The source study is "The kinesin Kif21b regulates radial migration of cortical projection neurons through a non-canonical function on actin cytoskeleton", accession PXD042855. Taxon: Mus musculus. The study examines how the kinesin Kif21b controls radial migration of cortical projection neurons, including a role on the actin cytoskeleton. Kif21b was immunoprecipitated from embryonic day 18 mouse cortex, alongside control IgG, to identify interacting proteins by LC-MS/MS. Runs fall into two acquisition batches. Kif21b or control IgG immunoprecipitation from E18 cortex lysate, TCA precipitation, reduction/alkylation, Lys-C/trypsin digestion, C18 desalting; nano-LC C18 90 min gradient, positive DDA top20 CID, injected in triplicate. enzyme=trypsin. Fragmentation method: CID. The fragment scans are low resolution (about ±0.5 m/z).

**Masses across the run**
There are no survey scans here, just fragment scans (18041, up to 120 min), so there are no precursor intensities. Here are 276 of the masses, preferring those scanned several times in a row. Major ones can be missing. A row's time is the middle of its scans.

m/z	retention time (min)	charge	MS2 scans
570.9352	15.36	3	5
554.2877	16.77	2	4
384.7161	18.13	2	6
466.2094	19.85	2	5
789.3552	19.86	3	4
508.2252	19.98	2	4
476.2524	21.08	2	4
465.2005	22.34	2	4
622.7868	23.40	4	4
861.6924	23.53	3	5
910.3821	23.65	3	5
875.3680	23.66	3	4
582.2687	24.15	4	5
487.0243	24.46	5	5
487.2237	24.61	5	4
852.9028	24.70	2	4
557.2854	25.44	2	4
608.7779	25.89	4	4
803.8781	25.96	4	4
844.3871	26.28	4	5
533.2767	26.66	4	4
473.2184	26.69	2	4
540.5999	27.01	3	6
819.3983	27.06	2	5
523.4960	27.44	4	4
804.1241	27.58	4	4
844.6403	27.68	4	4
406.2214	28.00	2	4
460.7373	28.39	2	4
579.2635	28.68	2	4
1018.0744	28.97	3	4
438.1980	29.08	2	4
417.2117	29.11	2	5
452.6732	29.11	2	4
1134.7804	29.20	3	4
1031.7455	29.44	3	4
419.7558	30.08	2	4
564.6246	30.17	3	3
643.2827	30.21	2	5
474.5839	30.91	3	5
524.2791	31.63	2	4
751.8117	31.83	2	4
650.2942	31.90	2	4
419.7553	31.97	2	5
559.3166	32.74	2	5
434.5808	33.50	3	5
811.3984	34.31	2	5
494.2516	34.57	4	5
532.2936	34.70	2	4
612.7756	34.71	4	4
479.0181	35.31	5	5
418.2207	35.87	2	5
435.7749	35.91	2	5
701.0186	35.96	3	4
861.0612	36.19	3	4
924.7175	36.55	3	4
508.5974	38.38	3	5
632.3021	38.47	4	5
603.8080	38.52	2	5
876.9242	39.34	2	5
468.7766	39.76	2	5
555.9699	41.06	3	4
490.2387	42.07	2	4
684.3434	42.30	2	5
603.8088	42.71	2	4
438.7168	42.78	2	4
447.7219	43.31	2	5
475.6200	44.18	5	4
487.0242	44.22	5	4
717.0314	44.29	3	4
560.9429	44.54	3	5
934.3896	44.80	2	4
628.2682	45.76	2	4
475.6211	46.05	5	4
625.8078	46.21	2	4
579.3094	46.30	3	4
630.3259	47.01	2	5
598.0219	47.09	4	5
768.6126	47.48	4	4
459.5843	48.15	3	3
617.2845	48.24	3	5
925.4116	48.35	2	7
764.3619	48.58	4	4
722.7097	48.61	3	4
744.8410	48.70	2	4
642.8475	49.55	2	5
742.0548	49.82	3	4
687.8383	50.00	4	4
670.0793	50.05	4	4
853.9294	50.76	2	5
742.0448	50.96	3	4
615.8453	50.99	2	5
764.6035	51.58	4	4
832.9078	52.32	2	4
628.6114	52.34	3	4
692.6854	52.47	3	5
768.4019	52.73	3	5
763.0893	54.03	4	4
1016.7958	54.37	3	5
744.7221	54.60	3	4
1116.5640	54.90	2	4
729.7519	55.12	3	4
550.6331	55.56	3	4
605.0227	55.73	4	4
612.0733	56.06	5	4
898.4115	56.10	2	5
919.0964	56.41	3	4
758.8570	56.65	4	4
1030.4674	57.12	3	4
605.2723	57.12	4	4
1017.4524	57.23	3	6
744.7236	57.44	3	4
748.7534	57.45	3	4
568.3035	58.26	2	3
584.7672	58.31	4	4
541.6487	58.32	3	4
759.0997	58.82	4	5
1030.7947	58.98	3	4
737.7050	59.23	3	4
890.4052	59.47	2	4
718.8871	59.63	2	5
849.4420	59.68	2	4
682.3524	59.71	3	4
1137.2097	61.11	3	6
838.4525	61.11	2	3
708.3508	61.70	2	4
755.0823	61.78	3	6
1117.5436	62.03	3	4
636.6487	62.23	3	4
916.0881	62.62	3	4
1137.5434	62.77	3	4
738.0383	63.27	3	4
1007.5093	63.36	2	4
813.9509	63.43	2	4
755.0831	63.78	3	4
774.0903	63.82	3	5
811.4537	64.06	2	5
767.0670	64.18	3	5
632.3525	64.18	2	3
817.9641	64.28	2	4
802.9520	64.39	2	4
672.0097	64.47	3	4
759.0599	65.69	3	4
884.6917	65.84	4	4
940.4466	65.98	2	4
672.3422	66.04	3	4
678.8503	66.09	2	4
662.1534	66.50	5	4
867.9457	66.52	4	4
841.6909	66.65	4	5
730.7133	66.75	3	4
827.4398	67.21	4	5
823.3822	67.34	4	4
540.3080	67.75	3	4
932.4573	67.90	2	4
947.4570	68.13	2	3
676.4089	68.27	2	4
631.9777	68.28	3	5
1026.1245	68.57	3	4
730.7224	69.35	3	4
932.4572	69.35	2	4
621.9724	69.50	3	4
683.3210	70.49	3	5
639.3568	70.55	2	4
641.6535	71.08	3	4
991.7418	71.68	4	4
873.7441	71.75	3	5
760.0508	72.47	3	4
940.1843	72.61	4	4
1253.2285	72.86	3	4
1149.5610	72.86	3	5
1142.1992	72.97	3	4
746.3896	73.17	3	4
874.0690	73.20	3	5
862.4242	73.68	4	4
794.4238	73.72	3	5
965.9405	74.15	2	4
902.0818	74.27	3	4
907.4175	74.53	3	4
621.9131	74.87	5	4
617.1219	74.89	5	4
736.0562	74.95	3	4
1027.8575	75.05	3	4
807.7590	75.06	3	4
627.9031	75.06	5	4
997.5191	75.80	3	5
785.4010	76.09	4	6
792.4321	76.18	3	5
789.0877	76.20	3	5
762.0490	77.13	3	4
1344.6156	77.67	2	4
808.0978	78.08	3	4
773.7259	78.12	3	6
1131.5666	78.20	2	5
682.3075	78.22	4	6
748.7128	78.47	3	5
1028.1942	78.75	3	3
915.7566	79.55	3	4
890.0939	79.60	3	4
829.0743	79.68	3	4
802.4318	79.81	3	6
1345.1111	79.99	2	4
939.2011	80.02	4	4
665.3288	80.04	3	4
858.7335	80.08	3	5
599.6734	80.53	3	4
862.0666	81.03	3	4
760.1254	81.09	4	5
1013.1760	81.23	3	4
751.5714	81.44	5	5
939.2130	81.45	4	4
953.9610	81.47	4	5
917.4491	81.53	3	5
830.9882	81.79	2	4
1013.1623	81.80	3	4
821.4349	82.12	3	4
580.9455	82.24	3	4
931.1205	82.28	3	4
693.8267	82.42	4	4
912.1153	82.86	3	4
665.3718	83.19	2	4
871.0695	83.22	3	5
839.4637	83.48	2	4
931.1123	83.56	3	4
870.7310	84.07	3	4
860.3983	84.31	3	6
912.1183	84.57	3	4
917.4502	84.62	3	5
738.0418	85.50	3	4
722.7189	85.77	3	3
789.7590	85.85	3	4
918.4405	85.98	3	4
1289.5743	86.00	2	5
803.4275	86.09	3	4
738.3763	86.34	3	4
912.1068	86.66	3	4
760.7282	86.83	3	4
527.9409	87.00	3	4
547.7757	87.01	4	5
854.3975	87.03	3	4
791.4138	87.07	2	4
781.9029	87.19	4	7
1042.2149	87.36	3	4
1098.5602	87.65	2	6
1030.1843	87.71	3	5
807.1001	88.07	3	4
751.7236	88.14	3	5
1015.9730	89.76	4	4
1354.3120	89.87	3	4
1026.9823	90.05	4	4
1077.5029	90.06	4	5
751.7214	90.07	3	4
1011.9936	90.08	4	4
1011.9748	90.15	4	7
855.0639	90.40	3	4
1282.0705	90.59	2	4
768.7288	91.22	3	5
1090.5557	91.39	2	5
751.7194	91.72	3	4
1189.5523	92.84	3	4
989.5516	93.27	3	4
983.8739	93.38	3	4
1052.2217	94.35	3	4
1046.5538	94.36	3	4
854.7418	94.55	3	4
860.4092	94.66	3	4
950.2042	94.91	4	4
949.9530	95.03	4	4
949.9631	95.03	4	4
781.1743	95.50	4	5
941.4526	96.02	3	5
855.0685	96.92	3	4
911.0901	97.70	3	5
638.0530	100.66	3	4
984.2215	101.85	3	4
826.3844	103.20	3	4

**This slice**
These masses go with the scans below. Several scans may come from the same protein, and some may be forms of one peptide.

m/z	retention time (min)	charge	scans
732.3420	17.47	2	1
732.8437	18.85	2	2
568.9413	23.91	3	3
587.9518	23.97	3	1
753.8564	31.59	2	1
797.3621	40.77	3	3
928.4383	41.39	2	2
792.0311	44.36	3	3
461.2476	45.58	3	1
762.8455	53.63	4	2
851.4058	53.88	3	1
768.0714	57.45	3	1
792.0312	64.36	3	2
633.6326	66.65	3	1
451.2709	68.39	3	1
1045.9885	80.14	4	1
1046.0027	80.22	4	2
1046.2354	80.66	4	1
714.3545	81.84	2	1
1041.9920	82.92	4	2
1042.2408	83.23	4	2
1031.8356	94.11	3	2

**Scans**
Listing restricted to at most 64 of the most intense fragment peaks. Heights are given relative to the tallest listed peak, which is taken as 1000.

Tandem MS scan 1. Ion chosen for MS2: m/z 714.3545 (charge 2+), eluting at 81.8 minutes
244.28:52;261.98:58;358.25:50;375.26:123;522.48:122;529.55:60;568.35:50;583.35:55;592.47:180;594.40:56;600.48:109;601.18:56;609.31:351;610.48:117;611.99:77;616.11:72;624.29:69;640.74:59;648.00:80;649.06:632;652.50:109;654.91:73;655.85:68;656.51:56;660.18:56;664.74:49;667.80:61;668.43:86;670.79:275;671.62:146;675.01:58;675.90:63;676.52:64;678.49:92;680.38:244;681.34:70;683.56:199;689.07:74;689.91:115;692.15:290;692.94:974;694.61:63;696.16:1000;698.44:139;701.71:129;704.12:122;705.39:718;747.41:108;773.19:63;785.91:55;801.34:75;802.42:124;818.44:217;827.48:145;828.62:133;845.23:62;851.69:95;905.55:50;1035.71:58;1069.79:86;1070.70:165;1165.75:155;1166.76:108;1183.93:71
Top candidate: [Carbamyl]-SLNDKFASFIDK [0.75]; else anything else [0.25]
Protein: Keratin, type II cytoskeletal 1 (Krt1, P04104) (or a close relative), a common contaminant, if the peptide is right
Peaks accounted for: 375.26 [y3], 522.48 [y4], 583.35 [b5-H2O], 601.18 [b5], 609.31 [y5], 610.48 [y5 iso1], 680.38 [y6], 681.34 [y6 iso1], 705.39 [p-H2O^2], 801.34 [b7-H2O], 802.42 [b7-NH3], 827.48 [y7], 1070.70 [y9]

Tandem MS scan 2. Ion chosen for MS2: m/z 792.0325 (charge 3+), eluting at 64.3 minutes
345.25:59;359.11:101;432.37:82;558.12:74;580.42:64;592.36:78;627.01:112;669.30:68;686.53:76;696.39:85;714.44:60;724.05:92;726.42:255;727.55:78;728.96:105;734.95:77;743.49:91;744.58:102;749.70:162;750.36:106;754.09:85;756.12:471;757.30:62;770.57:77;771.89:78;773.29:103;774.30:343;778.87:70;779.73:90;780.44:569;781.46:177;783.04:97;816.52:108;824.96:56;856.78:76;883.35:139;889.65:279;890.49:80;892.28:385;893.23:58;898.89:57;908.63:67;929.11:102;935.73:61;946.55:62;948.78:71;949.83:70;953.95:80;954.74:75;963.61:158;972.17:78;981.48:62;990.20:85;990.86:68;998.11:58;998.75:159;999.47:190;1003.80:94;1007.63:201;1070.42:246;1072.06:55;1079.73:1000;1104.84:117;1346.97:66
Top candidate: GC[Carbamidomethyl]C[Carbamidomethyl]TIADHINGATNYFFSPTK [0.99]
Protein: Nucleotidyltransferase MB21D2 (Mb21d2, Q8C525)
Peaks accounted for: 345.25 [y3], 432.37 [y4], 592.36 [b5], 627.01 [b12-H2O^2 or y17-H2O^3], 686.53 [b13^2], 726.42 [y6], 727.55 [y6 iso1], 743.49 [b14^2], 750.36 [a7], 773.29 [y20^3], 824.96 [b15^2], 856.78 [y15^2], 889.65 [y7], 890.49 [y7 iso1], 892.28 [y16^2], 948.78 [y17^2], 972.17 [b17^2], 990.20 [y18-H2O^2], 999.47 [y18^2], 1003.80 [y8], 1104.84 [y9], 1346.97 [y12]

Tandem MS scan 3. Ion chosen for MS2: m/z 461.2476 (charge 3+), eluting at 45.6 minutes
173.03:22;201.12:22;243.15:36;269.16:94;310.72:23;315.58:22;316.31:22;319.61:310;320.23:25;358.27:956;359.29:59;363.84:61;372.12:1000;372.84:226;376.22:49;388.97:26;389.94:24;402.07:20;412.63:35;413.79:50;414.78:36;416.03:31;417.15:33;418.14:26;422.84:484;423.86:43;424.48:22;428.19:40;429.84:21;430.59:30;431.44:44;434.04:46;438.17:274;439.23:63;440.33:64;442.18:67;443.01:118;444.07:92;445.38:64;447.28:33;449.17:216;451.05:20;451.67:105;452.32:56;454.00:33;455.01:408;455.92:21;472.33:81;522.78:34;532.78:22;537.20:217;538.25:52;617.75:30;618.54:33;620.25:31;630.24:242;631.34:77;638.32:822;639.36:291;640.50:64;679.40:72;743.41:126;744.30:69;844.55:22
Top candidate: FRPDDITVTW[Trp->Kynurenin]K [0.90]
Peaks accounted for: 269.16 [y4^2], 319.61 [y5^2], 372.84 [b6^2], 376.22 [y6^2], 422.84 [b7^2], 438.17 [y3], 439.23 [y3 iso1], 537.20 [y4], 538.25 [y4 iso1], 617.75 [y10^2], 638.32 [y5], 639.36 [y5 iso1]

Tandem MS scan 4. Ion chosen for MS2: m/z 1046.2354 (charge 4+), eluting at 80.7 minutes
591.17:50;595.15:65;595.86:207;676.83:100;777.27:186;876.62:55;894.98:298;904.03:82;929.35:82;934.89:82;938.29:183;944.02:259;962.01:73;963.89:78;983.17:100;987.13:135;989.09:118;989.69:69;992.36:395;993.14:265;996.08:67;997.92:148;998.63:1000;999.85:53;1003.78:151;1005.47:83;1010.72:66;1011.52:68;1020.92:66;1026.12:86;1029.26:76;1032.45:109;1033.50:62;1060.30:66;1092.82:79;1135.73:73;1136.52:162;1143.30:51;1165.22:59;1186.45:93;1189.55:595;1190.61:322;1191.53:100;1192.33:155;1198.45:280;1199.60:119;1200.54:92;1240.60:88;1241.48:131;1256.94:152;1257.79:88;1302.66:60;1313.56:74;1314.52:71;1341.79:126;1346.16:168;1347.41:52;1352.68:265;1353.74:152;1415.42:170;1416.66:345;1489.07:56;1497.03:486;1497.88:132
Top candidate: VYTM[Oxidation]GPPREELSSRSVSLTC[Carbamidomethyl]MIN[Deamidated]GFYPSDISVEWEK [0.30]; else VYTMGPPREELSSRSVSLTC[Carbamidomethyl]M[Oxidation]IN[Deamidated]GFYPSDISVEWEK [0.25]; else anything else [0.45]
Same sequence; the site is what is uncertain.
Peaks accounted for (first sequence): 591.17 [y4], 676.83 [y11^2], 777.27 [y6], 998.63 [b26^3], 1003.78 [b18^2], 1005.47 [y8], 1189.55 [y10], 1190.61 [y10 iso1], 1313.56 [b23^2], 1346.16 [b35^3], 1352.68 [y11], 1353.74 [y11 iso1], 1497.03 [b26^2]

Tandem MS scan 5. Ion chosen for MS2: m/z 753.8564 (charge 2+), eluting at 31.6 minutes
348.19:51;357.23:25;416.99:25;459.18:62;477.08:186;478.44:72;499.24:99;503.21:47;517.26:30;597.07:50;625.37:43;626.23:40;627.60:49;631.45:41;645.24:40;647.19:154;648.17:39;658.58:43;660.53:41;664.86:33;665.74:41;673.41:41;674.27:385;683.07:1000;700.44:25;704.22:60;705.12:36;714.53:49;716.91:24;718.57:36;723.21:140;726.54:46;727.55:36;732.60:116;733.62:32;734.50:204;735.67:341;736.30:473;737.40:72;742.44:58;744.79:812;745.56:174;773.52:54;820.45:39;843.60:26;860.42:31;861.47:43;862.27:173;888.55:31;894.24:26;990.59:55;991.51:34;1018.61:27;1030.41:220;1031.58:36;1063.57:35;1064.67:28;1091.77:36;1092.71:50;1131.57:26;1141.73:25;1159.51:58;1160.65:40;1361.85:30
Top candidate: [Carbamyl]-VDGTTQQSGIENSK [0.85]; else anything else [0.15]
Peaks accounted for: 348.19 [y3], 459.18 [y4-H2O], 477.08 [y4], 499.24 [b5-H2O], 517.26 [b5], 645.24 [b6], 647.19 [y6], 648.17 [y6 iso1], 683.07 [y13^2], 734.50 [y7], 744.79 [p-H2O^2], 773.52 [b7], 860.42 [b8], 862.27 [y8], 990.59 [y9], 991.51 [y9 iso1], 1030.41 [b10], 1031.58 [b10 iso1], 1159.51 [b11], 1160.65 [b11 iso1]

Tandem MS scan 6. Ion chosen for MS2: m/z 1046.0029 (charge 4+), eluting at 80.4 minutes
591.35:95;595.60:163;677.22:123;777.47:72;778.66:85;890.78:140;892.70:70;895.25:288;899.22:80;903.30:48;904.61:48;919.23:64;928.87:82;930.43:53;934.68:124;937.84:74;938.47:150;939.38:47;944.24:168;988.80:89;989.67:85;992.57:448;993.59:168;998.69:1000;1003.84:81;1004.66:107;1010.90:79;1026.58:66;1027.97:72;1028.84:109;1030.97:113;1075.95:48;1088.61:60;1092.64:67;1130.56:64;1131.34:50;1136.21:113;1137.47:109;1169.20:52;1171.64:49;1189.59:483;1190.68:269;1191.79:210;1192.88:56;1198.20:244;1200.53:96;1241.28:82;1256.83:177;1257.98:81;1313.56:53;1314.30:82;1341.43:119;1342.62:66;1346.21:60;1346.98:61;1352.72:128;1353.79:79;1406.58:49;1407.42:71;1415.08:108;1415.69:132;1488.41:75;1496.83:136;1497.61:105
Top candidate: VYTM[Oxidation]GPPREELSSRSVSLTC[Carbamidomethyl]MINGFYPSDISVEWEK [0.20]; else VYTMGPPREELSSRSVSLTC[Carbamidomethyl]M[Oxidation]INGFYPSDISVEWEK [0.15]; else anything else [0.65]
Same sequence; the site is what is uncertain.
Peaks accounted for (first sequence): 591.35 [y4], 595.60 [y10^2], 677.22 [y11^2], 777.47 [y6], 892.70 [y15^2], 944.24 [b25^3], 992.57 [b26-H2O^3 or b26-NH3^3], 1003.84 [b18^2], 1092.64 [y9], 1171.64 [y10-H2O], 1189.59 [y10], 1190.68 [y10 iso1], 1352.72 [y11], 1353.79 [y11 iso1], 1415.08 [b25^2], 1496.83 [b26^2]

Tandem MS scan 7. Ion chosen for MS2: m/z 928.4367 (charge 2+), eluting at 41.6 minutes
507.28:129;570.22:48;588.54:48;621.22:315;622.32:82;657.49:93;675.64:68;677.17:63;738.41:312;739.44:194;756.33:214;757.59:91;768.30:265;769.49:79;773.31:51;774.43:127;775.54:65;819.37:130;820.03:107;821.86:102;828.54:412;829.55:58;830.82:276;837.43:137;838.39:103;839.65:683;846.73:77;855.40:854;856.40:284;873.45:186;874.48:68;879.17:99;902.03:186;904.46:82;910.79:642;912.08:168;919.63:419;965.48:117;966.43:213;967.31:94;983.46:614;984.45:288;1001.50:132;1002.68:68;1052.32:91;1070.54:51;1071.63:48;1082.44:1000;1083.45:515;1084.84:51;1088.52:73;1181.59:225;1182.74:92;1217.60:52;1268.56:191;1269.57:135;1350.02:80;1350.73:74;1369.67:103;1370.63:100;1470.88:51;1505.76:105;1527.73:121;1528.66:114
Top candidate: VTQGTTSVVQSFNRGDC[Carbamidomethyl] [0.99]
Peaks accounted for: 507.28 [y4], 570.22 [b6-H2O], 621.22 [y5], 622.32 [y5 iso1], 756.33 [b8-H2O], 768.30 [y6], 769.49 [y6 iso1], 774.43 [b8], 775.54 [b8 iso1], 819.37 [y15-H2O^2], 828.54 [y15^2], 839.65 [b16^2], 855.40 [y7], 873.45 [b9], 874.48 [b9 iso1], 879.17 [y16^2], 919.63 [p-H2O^2], 966.43 [y8-NH3], 967.31 [y8-NH3 iso1], 983.46 [y8], 1001.50 [b10], 1002.68 [b10 iso1], 1070.54 [b11-H2O], 1082.44 [y9], 1083.45 [y9 iso1], 1088.52 [b11], 1181.59 [y10], 1182.74 [y10 iso1], 1217.60 [b12-H2O], 1268.56 [y11], 1269.57 [y11 iso1], 1369.67 [y12], 1370.63 [y12 iso1], 1505.76 [b14], 1527.73 [y14], 1528.66 [y14 iso1]

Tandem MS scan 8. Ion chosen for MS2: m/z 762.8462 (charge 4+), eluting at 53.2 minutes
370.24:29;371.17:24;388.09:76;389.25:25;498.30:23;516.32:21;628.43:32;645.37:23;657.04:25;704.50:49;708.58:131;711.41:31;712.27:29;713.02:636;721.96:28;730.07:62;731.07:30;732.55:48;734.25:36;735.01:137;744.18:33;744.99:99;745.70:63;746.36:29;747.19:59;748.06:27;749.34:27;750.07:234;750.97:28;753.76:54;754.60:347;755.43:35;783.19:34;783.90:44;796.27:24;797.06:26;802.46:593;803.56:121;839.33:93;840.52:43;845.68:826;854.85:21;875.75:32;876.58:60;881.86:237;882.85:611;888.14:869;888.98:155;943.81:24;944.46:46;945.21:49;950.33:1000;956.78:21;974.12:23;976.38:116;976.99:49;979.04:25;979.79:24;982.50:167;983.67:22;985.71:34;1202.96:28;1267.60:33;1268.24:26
Top candidate: ALKSDIGQYTC[Carbamidomethyl]DC[Carbamidomethyl]GTDQTSGKLDIEDR via the M+2 peak [0.35]; else ALKSDIGQYTC[Carbamidomethyl]DC[Carbamidomethyl]GTDQ[Deamidated]TSGKLDIEDR via the M+1 peak [0.05]; else anything else [0.60]
Either deamidation, or the instrument picked a heavier isotope.
Protein: Titin (Ttn, A2ASS6), if the peptide is right
Peaks accounted for (first sequence): 882.85 [y23^3], 888.14 [y7], 888.98 [y7 iso1], 945.21 [y8], 976.38 [b9]

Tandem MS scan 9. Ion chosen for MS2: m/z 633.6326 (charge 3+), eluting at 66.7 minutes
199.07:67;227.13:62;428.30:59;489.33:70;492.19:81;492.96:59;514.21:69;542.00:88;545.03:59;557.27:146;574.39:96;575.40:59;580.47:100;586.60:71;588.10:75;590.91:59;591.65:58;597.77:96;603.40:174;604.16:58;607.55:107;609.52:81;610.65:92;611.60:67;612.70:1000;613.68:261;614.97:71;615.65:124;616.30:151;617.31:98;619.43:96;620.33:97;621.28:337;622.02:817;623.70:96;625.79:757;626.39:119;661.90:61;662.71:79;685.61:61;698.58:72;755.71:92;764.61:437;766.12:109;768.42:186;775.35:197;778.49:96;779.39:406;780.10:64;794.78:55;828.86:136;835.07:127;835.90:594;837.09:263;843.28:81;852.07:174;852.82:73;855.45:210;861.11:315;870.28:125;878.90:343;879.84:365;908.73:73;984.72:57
Relative to scan 7, this peptide measures about 43.02 Da heavier. Recurring here: that scan's y5, y6, y7, y15^2 and y16^2. Moved by the same mass, divided by the ion's charge: scan 7's b16^2 to 861.11.
Top candidate: [Carbamyl]-VTQGTTSVVQSFNRGDC[Carbamidomethyl] [0.85]; else anything else [0.15]
Peaks accounted for: 428.30 [y7^2], 489.33 [y4-H2O], 492.19 [y8^2], 542.00 [y9^2], 591.65 [y10^2], 603.40 [y5-H2O or a6], 621.28 [y5], 685.61 [y12^2], 764.61 [y14^2], 766.12 [b14-H2O^2], 768.42 [y6], 775.35 [b14^2], 828.86 [y15^2], 852.07 [b16-H2O^2], 855.45 [y7], 861.11 [b16^2], 878.90 [y16^2]

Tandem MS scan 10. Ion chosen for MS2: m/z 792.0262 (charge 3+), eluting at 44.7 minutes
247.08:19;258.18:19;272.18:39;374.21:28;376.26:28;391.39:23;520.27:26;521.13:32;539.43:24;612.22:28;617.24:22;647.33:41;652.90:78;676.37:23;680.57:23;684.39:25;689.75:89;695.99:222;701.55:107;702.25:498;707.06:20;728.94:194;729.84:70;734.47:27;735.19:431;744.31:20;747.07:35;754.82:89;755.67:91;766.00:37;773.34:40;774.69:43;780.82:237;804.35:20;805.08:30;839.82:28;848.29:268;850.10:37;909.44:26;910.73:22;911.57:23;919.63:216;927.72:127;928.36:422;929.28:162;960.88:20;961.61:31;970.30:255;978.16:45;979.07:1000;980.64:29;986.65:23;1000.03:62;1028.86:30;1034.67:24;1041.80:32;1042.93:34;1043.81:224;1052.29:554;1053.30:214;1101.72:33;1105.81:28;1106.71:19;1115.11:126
Top candidate: GDVFTC[Carbamidomethyl]SVMHEALHNHYTQK [0.99]
Peaks accounted for: 272.18 [b3], 376.26 [y3], 520.27 [b5], 539.43 [y4], 676.37 [y5], 689.75 [y11^2], 695.99 [y17-H2O^3 or y17-NH3^3], 728.94 [y18-H2O^3], 754.82 [y12^2], 848.29 [b8-H2O or y14^2], 850.10 [b15^2], 928.36 [y15^2], 1000.03 [b17^2], 1052.29 [y17^2], 1101.72 [y18^2]

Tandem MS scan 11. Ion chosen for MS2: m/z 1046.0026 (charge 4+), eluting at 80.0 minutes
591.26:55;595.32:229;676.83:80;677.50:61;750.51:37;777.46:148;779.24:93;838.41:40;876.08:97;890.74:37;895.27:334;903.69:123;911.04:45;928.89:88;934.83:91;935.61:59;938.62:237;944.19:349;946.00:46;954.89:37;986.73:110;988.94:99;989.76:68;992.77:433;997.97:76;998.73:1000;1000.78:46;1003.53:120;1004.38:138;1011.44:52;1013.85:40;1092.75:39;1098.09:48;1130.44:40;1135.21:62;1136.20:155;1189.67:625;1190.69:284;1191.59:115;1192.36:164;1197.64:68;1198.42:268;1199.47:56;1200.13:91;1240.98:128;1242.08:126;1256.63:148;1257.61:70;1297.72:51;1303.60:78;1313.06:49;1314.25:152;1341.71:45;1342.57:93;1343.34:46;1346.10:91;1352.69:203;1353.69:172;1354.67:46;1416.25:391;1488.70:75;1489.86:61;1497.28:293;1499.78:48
Top candidate: VYTM[Oxidation]GPPREELSSRSVSLTC[Carbamidomethyl]MINGFYPSDISVEWEK [0.20]; else VYTMGPPREELSSRSVSLTC[Carbamidomethyl]M[Oxidation]INGFYPSDISVEWEK [0.15]; else anything else [0.65]
Same sequence; the site is what is uncertain.
Peaks accounted for (first sequence): 591.26 [y4], 595.32 [y10^2], 777.46 [y6], 779.24 [y13^2], 876.08 [b23^3], 903.69 [b16^2], 944.19 [b25^3], 1003.53 [b18^2], 1092.75 [y9], 1189.67 [y10], 1190.69 [y10 iso1], 1240.98 [b33^3], 1341.71 [b24^2], 1352.69 [y11], 1353.69 [y11 iso1], 1499.78 [y12]

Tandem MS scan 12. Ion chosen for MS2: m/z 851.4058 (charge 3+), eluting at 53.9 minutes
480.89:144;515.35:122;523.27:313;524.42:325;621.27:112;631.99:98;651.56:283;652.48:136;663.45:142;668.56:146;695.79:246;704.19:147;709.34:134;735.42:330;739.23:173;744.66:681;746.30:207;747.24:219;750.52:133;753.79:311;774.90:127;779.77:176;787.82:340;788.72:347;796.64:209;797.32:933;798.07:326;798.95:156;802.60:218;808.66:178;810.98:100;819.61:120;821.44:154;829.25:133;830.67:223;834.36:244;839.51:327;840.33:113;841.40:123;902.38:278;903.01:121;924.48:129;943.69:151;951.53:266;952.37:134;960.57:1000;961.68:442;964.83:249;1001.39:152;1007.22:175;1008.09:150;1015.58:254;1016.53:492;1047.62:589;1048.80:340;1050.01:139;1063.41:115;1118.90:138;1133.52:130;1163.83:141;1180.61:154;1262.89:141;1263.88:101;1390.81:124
Top candidate: unidentified

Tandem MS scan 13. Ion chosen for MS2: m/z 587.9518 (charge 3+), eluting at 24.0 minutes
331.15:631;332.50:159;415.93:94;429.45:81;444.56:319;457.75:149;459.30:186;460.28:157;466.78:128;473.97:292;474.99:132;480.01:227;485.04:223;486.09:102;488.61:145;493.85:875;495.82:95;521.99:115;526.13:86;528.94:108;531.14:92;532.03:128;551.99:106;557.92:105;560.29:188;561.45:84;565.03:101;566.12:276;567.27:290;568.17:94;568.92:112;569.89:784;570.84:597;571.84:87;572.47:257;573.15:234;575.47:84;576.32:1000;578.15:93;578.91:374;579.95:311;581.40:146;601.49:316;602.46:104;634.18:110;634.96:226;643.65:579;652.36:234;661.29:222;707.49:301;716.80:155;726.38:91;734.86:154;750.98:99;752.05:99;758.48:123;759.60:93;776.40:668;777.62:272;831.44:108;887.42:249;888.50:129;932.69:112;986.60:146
Top candidate: [Carbamidomethyl]-ADGNSVTQGVDTTQPSK [0.50]; else anything else [0.50]
Peaks accounted for: 331.15 [y3], 415.93 [b8^2], 444.56 [b9^2], 459.30 [y4], 466.78 [y9^2], 493.85 [b10^2], 560.29 [y5], 561.45 [y5 iso1], 581.40 [y11^2], 652.36 [b13^2], 661.29 [y6], 707.49 [b14-H2O^2], 776.40 [y7], 887.42 [b9], 888.50 [b9 iso1]

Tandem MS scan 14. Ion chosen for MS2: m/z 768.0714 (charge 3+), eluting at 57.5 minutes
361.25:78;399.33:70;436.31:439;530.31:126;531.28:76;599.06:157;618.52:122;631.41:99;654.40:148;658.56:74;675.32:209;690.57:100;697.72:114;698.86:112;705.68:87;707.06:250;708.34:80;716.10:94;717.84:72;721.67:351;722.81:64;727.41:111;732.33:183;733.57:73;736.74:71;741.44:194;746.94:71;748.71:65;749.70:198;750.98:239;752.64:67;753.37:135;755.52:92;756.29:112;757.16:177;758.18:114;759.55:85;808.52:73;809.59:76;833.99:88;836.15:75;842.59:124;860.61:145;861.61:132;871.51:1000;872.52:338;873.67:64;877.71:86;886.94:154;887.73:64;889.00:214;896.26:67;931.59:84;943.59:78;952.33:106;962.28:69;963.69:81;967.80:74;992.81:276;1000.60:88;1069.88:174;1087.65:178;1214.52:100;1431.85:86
Top candidate: ADIVMTQTPASVSEPVGGTVTIK via the M+1 peak [0.85]; else anything else [0.15]
Peaks accounted for: 361.25 [y3], 399.33 [b4], 436.31 [y9^2], 530.31 [b5], 599.06 [b12-H2O^2], 618.52 [y6], 631.41 [b6], 658.56 [y7-NH3], 675.32 [y7], 707.06 [b14-H2O^2], 716.10 [b14^2], 721.67 [y15^2], 741.44 [b7-H2O], 755.52 [b15-H2O^2], 759.55 [b7], 836.15 [y17^2], 842.59 [b17^2 or b8-H2O], 860.61 [b8], 871.51 [y9], 872.52 [y9 iso1], 877.71 [y18-H2O^2], 886.94 [y18^2], 952.33 [y19^2], 962.28 [b20-H2O^2], 1000.60 [y10], 1087.65 [y11], 1214.52 [b12]

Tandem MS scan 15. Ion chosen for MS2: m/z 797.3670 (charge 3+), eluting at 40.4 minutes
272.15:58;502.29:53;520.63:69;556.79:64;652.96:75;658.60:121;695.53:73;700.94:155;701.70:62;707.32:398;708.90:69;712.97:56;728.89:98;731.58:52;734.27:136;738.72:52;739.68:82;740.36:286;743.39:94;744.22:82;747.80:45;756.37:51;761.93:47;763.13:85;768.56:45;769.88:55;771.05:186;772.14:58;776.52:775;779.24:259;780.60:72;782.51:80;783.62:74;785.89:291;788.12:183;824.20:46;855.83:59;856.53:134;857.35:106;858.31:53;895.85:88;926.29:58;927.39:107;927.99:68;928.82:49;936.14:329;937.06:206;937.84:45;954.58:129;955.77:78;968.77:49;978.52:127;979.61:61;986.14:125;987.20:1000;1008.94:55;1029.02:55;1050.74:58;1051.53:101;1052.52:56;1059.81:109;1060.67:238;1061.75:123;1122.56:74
Top candidate: GDVFTC[Carbamidomethyl]SVM[Oxidation]HEALHNHYTQK [0.40]; else anything else [0.60]
Peaks accounted for: 272.15 [b3], 502.29 [b5-H2O], 707.32 [y17^3], 740.36 [y18^3], 763.13 [y12^2], 855.83 [y14^2], 927.39 [y7], 936.14 [y15^2], 1059.81 [y17^2]

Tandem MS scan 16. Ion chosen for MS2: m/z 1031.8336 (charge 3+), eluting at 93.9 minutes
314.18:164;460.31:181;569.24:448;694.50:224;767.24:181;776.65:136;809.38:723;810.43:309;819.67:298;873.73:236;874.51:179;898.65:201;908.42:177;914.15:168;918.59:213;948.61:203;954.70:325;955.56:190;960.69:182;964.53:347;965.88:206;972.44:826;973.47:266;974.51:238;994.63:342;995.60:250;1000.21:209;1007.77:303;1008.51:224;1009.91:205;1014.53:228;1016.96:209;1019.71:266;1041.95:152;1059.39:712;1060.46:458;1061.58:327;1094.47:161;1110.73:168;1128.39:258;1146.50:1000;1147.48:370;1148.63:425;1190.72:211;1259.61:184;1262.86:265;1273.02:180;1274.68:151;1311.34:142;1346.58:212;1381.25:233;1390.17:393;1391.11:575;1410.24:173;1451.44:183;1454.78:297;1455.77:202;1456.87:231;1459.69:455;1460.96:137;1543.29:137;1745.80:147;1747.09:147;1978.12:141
Top candidate: LVTPTPGLTLTC[Carbamidomethyl]TVSGFSLSSYDM[Oxidation]GW[Dioxidation]VR [0.35]; else anything else [0.65]
Peaks accounted for: 314.18 [b3], 873.73 [b17^2], 964.53 [b19-H2O^2], 1016.96 [b20^2], 1148.63 [y9], 1190.72 [b23-H2O^2], 1273.02 [b24^2], 1391.11 [y25^2], 1451.44 [b27-H2O^2], 1454.78 [b14], 1455.77 [b14 iso1], 1745.80 [b17]

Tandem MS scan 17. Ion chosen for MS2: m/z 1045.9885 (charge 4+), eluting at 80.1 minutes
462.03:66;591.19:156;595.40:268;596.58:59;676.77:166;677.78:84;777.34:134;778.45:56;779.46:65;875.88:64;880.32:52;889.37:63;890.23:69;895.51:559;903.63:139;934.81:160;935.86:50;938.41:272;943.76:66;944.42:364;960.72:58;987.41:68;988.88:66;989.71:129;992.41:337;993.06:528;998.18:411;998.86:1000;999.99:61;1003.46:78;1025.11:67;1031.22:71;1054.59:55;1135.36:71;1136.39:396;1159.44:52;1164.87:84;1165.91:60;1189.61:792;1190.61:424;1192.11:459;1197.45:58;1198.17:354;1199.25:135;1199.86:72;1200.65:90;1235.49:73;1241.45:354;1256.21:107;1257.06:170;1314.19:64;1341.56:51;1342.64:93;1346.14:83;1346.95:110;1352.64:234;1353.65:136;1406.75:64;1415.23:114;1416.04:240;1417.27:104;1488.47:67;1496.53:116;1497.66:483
Top candidate: VYTM[Oxidation]GPPREELSSRSVSLTC[Carbamidomethyl]MINGFYPSDISVEWEK [0.50]; else VYTMGPPREELSSRSVSLTC[Carbamidomethyl]M[Oxidation]INGFYPSDISVEWEK [0.35]
Same sequence; the site is what is uncertain.
Peaks accounted for (first sequence): 462.03 [y3], 591.19 [y4], 595.40 [y10^2], 676.77 [y11^2], 777.34 [y6], 778.45 [y6 iso1], 903.63 [b16^2], 987.41 [y8-H2O], 998.18 [b26^3], 1003.46 [b18^2], 1159.44 [b10-NH3], 1164.87 [b31^3], 1189.61 [y10], 1190.61 [y10 iso1], 1256.21 [b22^2], 1341.56 [b24^2], 1352.64 [y11], 1353.65 [y11 iso1], 1415.23 [b25^2], 1496.53 [b26^2]

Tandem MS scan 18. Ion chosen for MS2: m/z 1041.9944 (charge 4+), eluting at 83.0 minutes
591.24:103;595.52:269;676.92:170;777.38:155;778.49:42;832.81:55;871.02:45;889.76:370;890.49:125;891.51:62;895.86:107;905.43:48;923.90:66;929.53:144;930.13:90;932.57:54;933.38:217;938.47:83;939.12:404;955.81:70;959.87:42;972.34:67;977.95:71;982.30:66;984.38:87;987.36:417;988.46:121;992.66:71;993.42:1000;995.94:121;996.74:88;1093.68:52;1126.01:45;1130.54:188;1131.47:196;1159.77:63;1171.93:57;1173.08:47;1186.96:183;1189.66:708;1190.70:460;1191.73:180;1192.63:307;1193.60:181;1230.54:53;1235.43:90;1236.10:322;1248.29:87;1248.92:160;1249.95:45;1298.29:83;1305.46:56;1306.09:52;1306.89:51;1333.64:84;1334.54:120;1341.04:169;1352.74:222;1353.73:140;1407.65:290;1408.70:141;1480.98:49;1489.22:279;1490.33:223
Top candidate: VYTMGPPREELSSRSVSLTC[Carbamidomethyl]MINGFYPSDISVEWEK [0.90]
Peaks accounted for: 591.24 [y4], 595.52 [y10^2], 676.92 [y11^2], 777.38 [y6], 778.49 [y6 iso1], 889.76 [b24^3], 890.49 [y7], 891.51 [y7 iso1], 895.86 [b16^2], 939.12 [b17^2], 995.94 [b18^2], 1126.01 [b20^2], 1130.54 [b30^3], 1189.66 [y10], 1190.70 [y10 iso1], 1192.63 [b32^3], 1235.43 [b33^3], 1248.29 [b22^2], 1305.46 [b23^2], 1333.64 [b24^2], 1352.74 [y11], 1353.73 [y11 iso1], 1407.65 [b25^2]

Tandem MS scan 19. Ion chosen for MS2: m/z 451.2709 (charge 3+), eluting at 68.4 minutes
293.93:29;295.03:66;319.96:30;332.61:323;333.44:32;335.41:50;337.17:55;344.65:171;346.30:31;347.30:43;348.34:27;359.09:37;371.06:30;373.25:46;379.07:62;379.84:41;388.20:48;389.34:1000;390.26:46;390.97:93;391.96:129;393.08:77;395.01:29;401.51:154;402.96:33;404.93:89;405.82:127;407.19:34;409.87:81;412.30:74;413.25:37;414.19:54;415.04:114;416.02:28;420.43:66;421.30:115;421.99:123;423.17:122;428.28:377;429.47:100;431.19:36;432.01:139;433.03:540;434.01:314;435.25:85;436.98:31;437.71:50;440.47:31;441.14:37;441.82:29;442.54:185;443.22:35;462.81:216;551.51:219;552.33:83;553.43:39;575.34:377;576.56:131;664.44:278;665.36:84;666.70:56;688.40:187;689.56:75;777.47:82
Top candidate: PVAPSVLLFPPSK [0.75]; else anything else [0.25]
Peaks accounted for: 332.61 [b7^2], 344.65 [y6^2], 389.34 [b8^2], 401.51 [y7^2], 428.28 [y4], 429.47 [y4 iso1], 462.81 [b9^2], 575.34 [y5], 664.44 [b7], 665.36 [b7 iso1], 688.40 [y6], 689.56 [y6 iso1], 777.47 [b8]

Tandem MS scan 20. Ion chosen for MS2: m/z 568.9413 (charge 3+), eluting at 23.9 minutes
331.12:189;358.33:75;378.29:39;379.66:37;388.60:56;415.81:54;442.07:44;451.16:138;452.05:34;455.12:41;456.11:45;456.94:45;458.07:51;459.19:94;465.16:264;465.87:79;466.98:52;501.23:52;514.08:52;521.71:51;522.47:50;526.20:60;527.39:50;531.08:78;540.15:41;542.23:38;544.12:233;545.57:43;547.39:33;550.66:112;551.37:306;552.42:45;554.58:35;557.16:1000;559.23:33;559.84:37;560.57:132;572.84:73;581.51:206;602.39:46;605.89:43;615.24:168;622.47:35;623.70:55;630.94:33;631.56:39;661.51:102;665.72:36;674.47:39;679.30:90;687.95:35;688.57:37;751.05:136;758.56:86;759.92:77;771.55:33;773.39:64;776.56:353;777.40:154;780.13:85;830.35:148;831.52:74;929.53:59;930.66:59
Top candidate: ADGNSVTQGVDTTQPSK [0.99]
Peaks accounted for: 331.12 [y3], 358.33 [b4], 459.19 [y4], 465.16 [b10^2], 544.12 [b6], 560.57 [y5], 581.51 [y11^2], 661.51 [y6], 751.05 [y15-H2O^2], 758.56 [y7-H2O], 773.39 [b8], 776.56 [y7], 777.40 [y7 iso1], 780.13 [b16^2], 830.35 [b9], 831.52 [b9 iso1], 929.53 [b10]

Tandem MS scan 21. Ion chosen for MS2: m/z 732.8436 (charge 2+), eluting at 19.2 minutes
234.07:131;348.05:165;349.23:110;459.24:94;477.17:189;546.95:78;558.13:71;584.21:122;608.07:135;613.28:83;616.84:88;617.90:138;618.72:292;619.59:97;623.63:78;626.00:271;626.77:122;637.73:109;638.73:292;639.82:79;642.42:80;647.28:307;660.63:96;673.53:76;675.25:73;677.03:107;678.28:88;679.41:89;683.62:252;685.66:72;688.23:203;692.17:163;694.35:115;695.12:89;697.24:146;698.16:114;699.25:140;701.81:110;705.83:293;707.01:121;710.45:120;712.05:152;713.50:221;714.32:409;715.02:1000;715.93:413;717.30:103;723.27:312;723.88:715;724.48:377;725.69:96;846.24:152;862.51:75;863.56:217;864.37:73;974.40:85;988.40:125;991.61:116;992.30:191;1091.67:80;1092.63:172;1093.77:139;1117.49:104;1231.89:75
Compared with scan 5, this peptide measures about 42.03 Da lighter. Recurring here: that scan's y3, y4 and y6. Shifted by that mass: that scan's b10 to 988.40, b11 to 1117.49.
Top candidate: VDGTTQQ[Deamidated]SGIENSK [0.90]; else VDGTTQ[Deamidated]QSGIENSK [0.05]
Same sequence; the site is what is uncertain.
Peaks accounted for (first sequence): 234.07 [y2], 348.05 [y3], 459.24 [y4-H2O], 477.17 [y4], 546.95 [y10^2], 584.21 [b6-H2O], 626.00 [y12^2], 647.28 [y6], 714.32 [b7-NH3], 717.30 [y7-NH3], 723.88 [p-H2O^2], 846.24 [y8-NH3], 863.56 [y8], 864.37 [y8 iso1], 974.40 [y9-NH3], 988.40 [b10], 991.61 [y9], 1092.63 [y10], 1093.77 [y10 iso1], 1117.49 [b11]

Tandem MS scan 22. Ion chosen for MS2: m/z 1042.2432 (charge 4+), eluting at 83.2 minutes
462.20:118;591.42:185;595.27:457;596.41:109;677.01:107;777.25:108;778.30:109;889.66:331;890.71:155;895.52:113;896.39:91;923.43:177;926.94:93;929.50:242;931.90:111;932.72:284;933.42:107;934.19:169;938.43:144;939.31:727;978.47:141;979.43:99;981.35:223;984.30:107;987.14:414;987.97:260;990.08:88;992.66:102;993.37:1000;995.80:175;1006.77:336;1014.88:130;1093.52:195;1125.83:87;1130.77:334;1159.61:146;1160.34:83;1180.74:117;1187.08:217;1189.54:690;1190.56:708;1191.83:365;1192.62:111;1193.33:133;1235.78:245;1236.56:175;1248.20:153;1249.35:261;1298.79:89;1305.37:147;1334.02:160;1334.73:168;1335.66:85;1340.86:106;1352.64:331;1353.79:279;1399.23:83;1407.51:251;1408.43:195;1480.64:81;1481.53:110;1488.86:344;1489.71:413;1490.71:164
Against scan 18, this peptide measures about 1.00 Da heavier. Shared peaks include scan 18's b30^3, b33^3, y4, y6, y10, y10^2, y11 and y11^2.
Top candidate: VYTMGPPREELSSRSVSLTC[Carbamidomethyl]MIN[Deamidated]GFYPSDISVEWEK [0.60]; else VYTMGPPREELSSRSVSLTC[Carbamidomethyl]MINGFYPSDISVEWEK via the M+1 peak [0.15]; else anything else [0.25]
Either deamidation, or the instrument picked a heavier isotope.
Peaks accounted for (first sequence): 462.20 [y3], 591.42 [y4], 595.27 [y10^2], 677.01 [y11^2], 777.25 [y6], 895.52 [b16^2], 993.37 [b26^3], 995.80 [b18^2], 1130.77 [b30^3], 1189.54 [y10], 1191.83 [b21^2], 1235.78 [b33^3], 1248.20 [b22^2], 1334.02 [b24^2], 1340.86 [b35^3], 1352.64 [y11], 1353.79 [y11 iso1]

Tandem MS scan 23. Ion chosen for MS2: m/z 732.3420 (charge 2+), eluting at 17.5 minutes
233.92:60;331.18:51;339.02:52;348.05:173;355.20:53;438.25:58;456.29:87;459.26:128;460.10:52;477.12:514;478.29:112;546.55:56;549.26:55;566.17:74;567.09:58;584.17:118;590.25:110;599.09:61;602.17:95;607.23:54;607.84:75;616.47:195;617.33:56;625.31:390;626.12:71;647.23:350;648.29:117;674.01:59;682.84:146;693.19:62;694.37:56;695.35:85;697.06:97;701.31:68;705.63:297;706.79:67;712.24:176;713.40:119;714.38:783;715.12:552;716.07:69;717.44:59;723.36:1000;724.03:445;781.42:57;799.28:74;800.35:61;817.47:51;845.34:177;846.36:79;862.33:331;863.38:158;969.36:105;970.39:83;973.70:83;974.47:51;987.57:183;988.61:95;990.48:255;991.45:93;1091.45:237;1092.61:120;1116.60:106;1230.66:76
Relative to scan 21, this peptide measures about 1.00 Da lighter. The peaks in common include scan 21's y2, y3, y4 and y6.
Top candidate: VDGTTQQSGIENSK [0.99]
Peaks accounted for: 233.92 [y2], 331.18 [y3-NH3], 348.05 [y3], 355.20 [b4-H2O], 477.12 [y4], 478.29 [y4 iso1], 584.17 [b6-H2O], 590.25 [y5], 602.17 [b6], 616.47 [y12-H2O^2], 625.31 [y12^2], 647.23 [y6], 648.29 [y6 iso1], 682.84 [y13^2], 712.24 [b7-H2O], 723.36 [p-H2O^2], 799.28 [b8-H2O], 845.34 [y8-NH3], 862.33 [y8], 863.38 [y8 iso1], 969.36 [b10-H2O], 990.48 [y9], 991.45 [y9 iso1], 1091.45 [y10], 1092.61 [y10 iso1]

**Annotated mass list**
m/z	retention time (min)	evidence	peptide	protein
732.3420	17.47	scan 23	VDGTTQQSGIENSK	-
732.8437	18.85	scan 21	VDGTTQQ[Deamidated]SGIENSK (site uncertain)	-
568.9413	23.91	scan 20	ADGNSVTQGVDTTQPSK	-
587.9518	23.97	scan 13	[Carbamidomethyl]-ADGNSVTQGVDTTQPSK (uncertain)	-
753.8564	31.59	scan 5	[Carbamyl]-VDGTTQQSGIENSK	-
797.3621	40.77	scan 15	GDVFTC[Carbamidomethyl]SVM[Oxidation]HEALHNHYTQK (only a guess)	-
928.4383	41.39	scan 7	VTQGTTSVVQSFNRGDC[Carbamidomethyl]	-
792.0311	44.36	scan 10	GDVFTC[Carbamidomethyl]SVMHEALHNHYTQK	-
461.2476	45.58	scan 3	FRPDDITVTW[Trp->Kynurenin]K	-
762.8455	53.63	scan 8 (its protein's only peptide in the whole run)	ALKSDIGQYTC[Carbamidomethyl]DC[Carbamidomethyl]GTDQTSGKLDIEDR via the M+2 peak (only a guess)	Ttn, if the peptide is right (rests on one peptide)
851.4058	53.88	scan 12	not assigned	-
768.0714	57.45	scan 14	ADIVMTQTPASVSEPVGGTVTIK via the M+1 peak	-
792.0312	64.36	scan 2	GC[Carbamidomethyl]C[Carbamidomethyl]TIADHINGATNYFFSPTK	Mb21d2
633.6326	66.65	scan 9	[Carbamyl]-VTQGTTSVVQSFNRGDC[Carbamidomethyl]	-
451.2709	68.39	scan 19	PVAPSVLLFPPSK (uncertain)	-
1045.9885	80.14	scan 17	VYTM[Oxidation]GPPREELSSRSVSLTC[Carbamidomethyl]MINGFYPSDISVEWEK (site uncertain)	-
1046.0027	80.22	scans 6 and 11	VYTM[Oxidation]GPPREELSSRSVSLTC[Carbamidomethyl]MINGFYPSDISVEWEK (only a guess)	-
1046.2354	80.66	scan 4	VYTM[Oxidation]GPPREELSSRSVSLTC[Carbamidomethyl]MIN[Deamidated]GFYPSDISVEWEK (only a guess)	-
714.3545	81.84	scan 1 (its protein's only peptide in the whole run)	[Carbamyl]-SLNDKFASFIDK (uncertain)	Krt1 (or a close relative), a contaminant, if the peptide is right (rests on one peptide)
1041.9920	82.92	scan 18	VYTMGPPREELSSRSVSLTC[Carbamidomethyl]MINGFYPSDISVEWEK	-
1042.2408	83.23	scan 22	VYTMGPPREELSSRSVSLTC[Carbamidomethyl]MIN[Deamidated]GFYPSDISVEWEK (uncertain)	-
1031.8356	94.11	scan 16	LVTPTPGLTLTC[Carbamidomethyl]TVSGFSLSSYDM[Oxidation]GW[Dioxidation]VR (only a guess)	-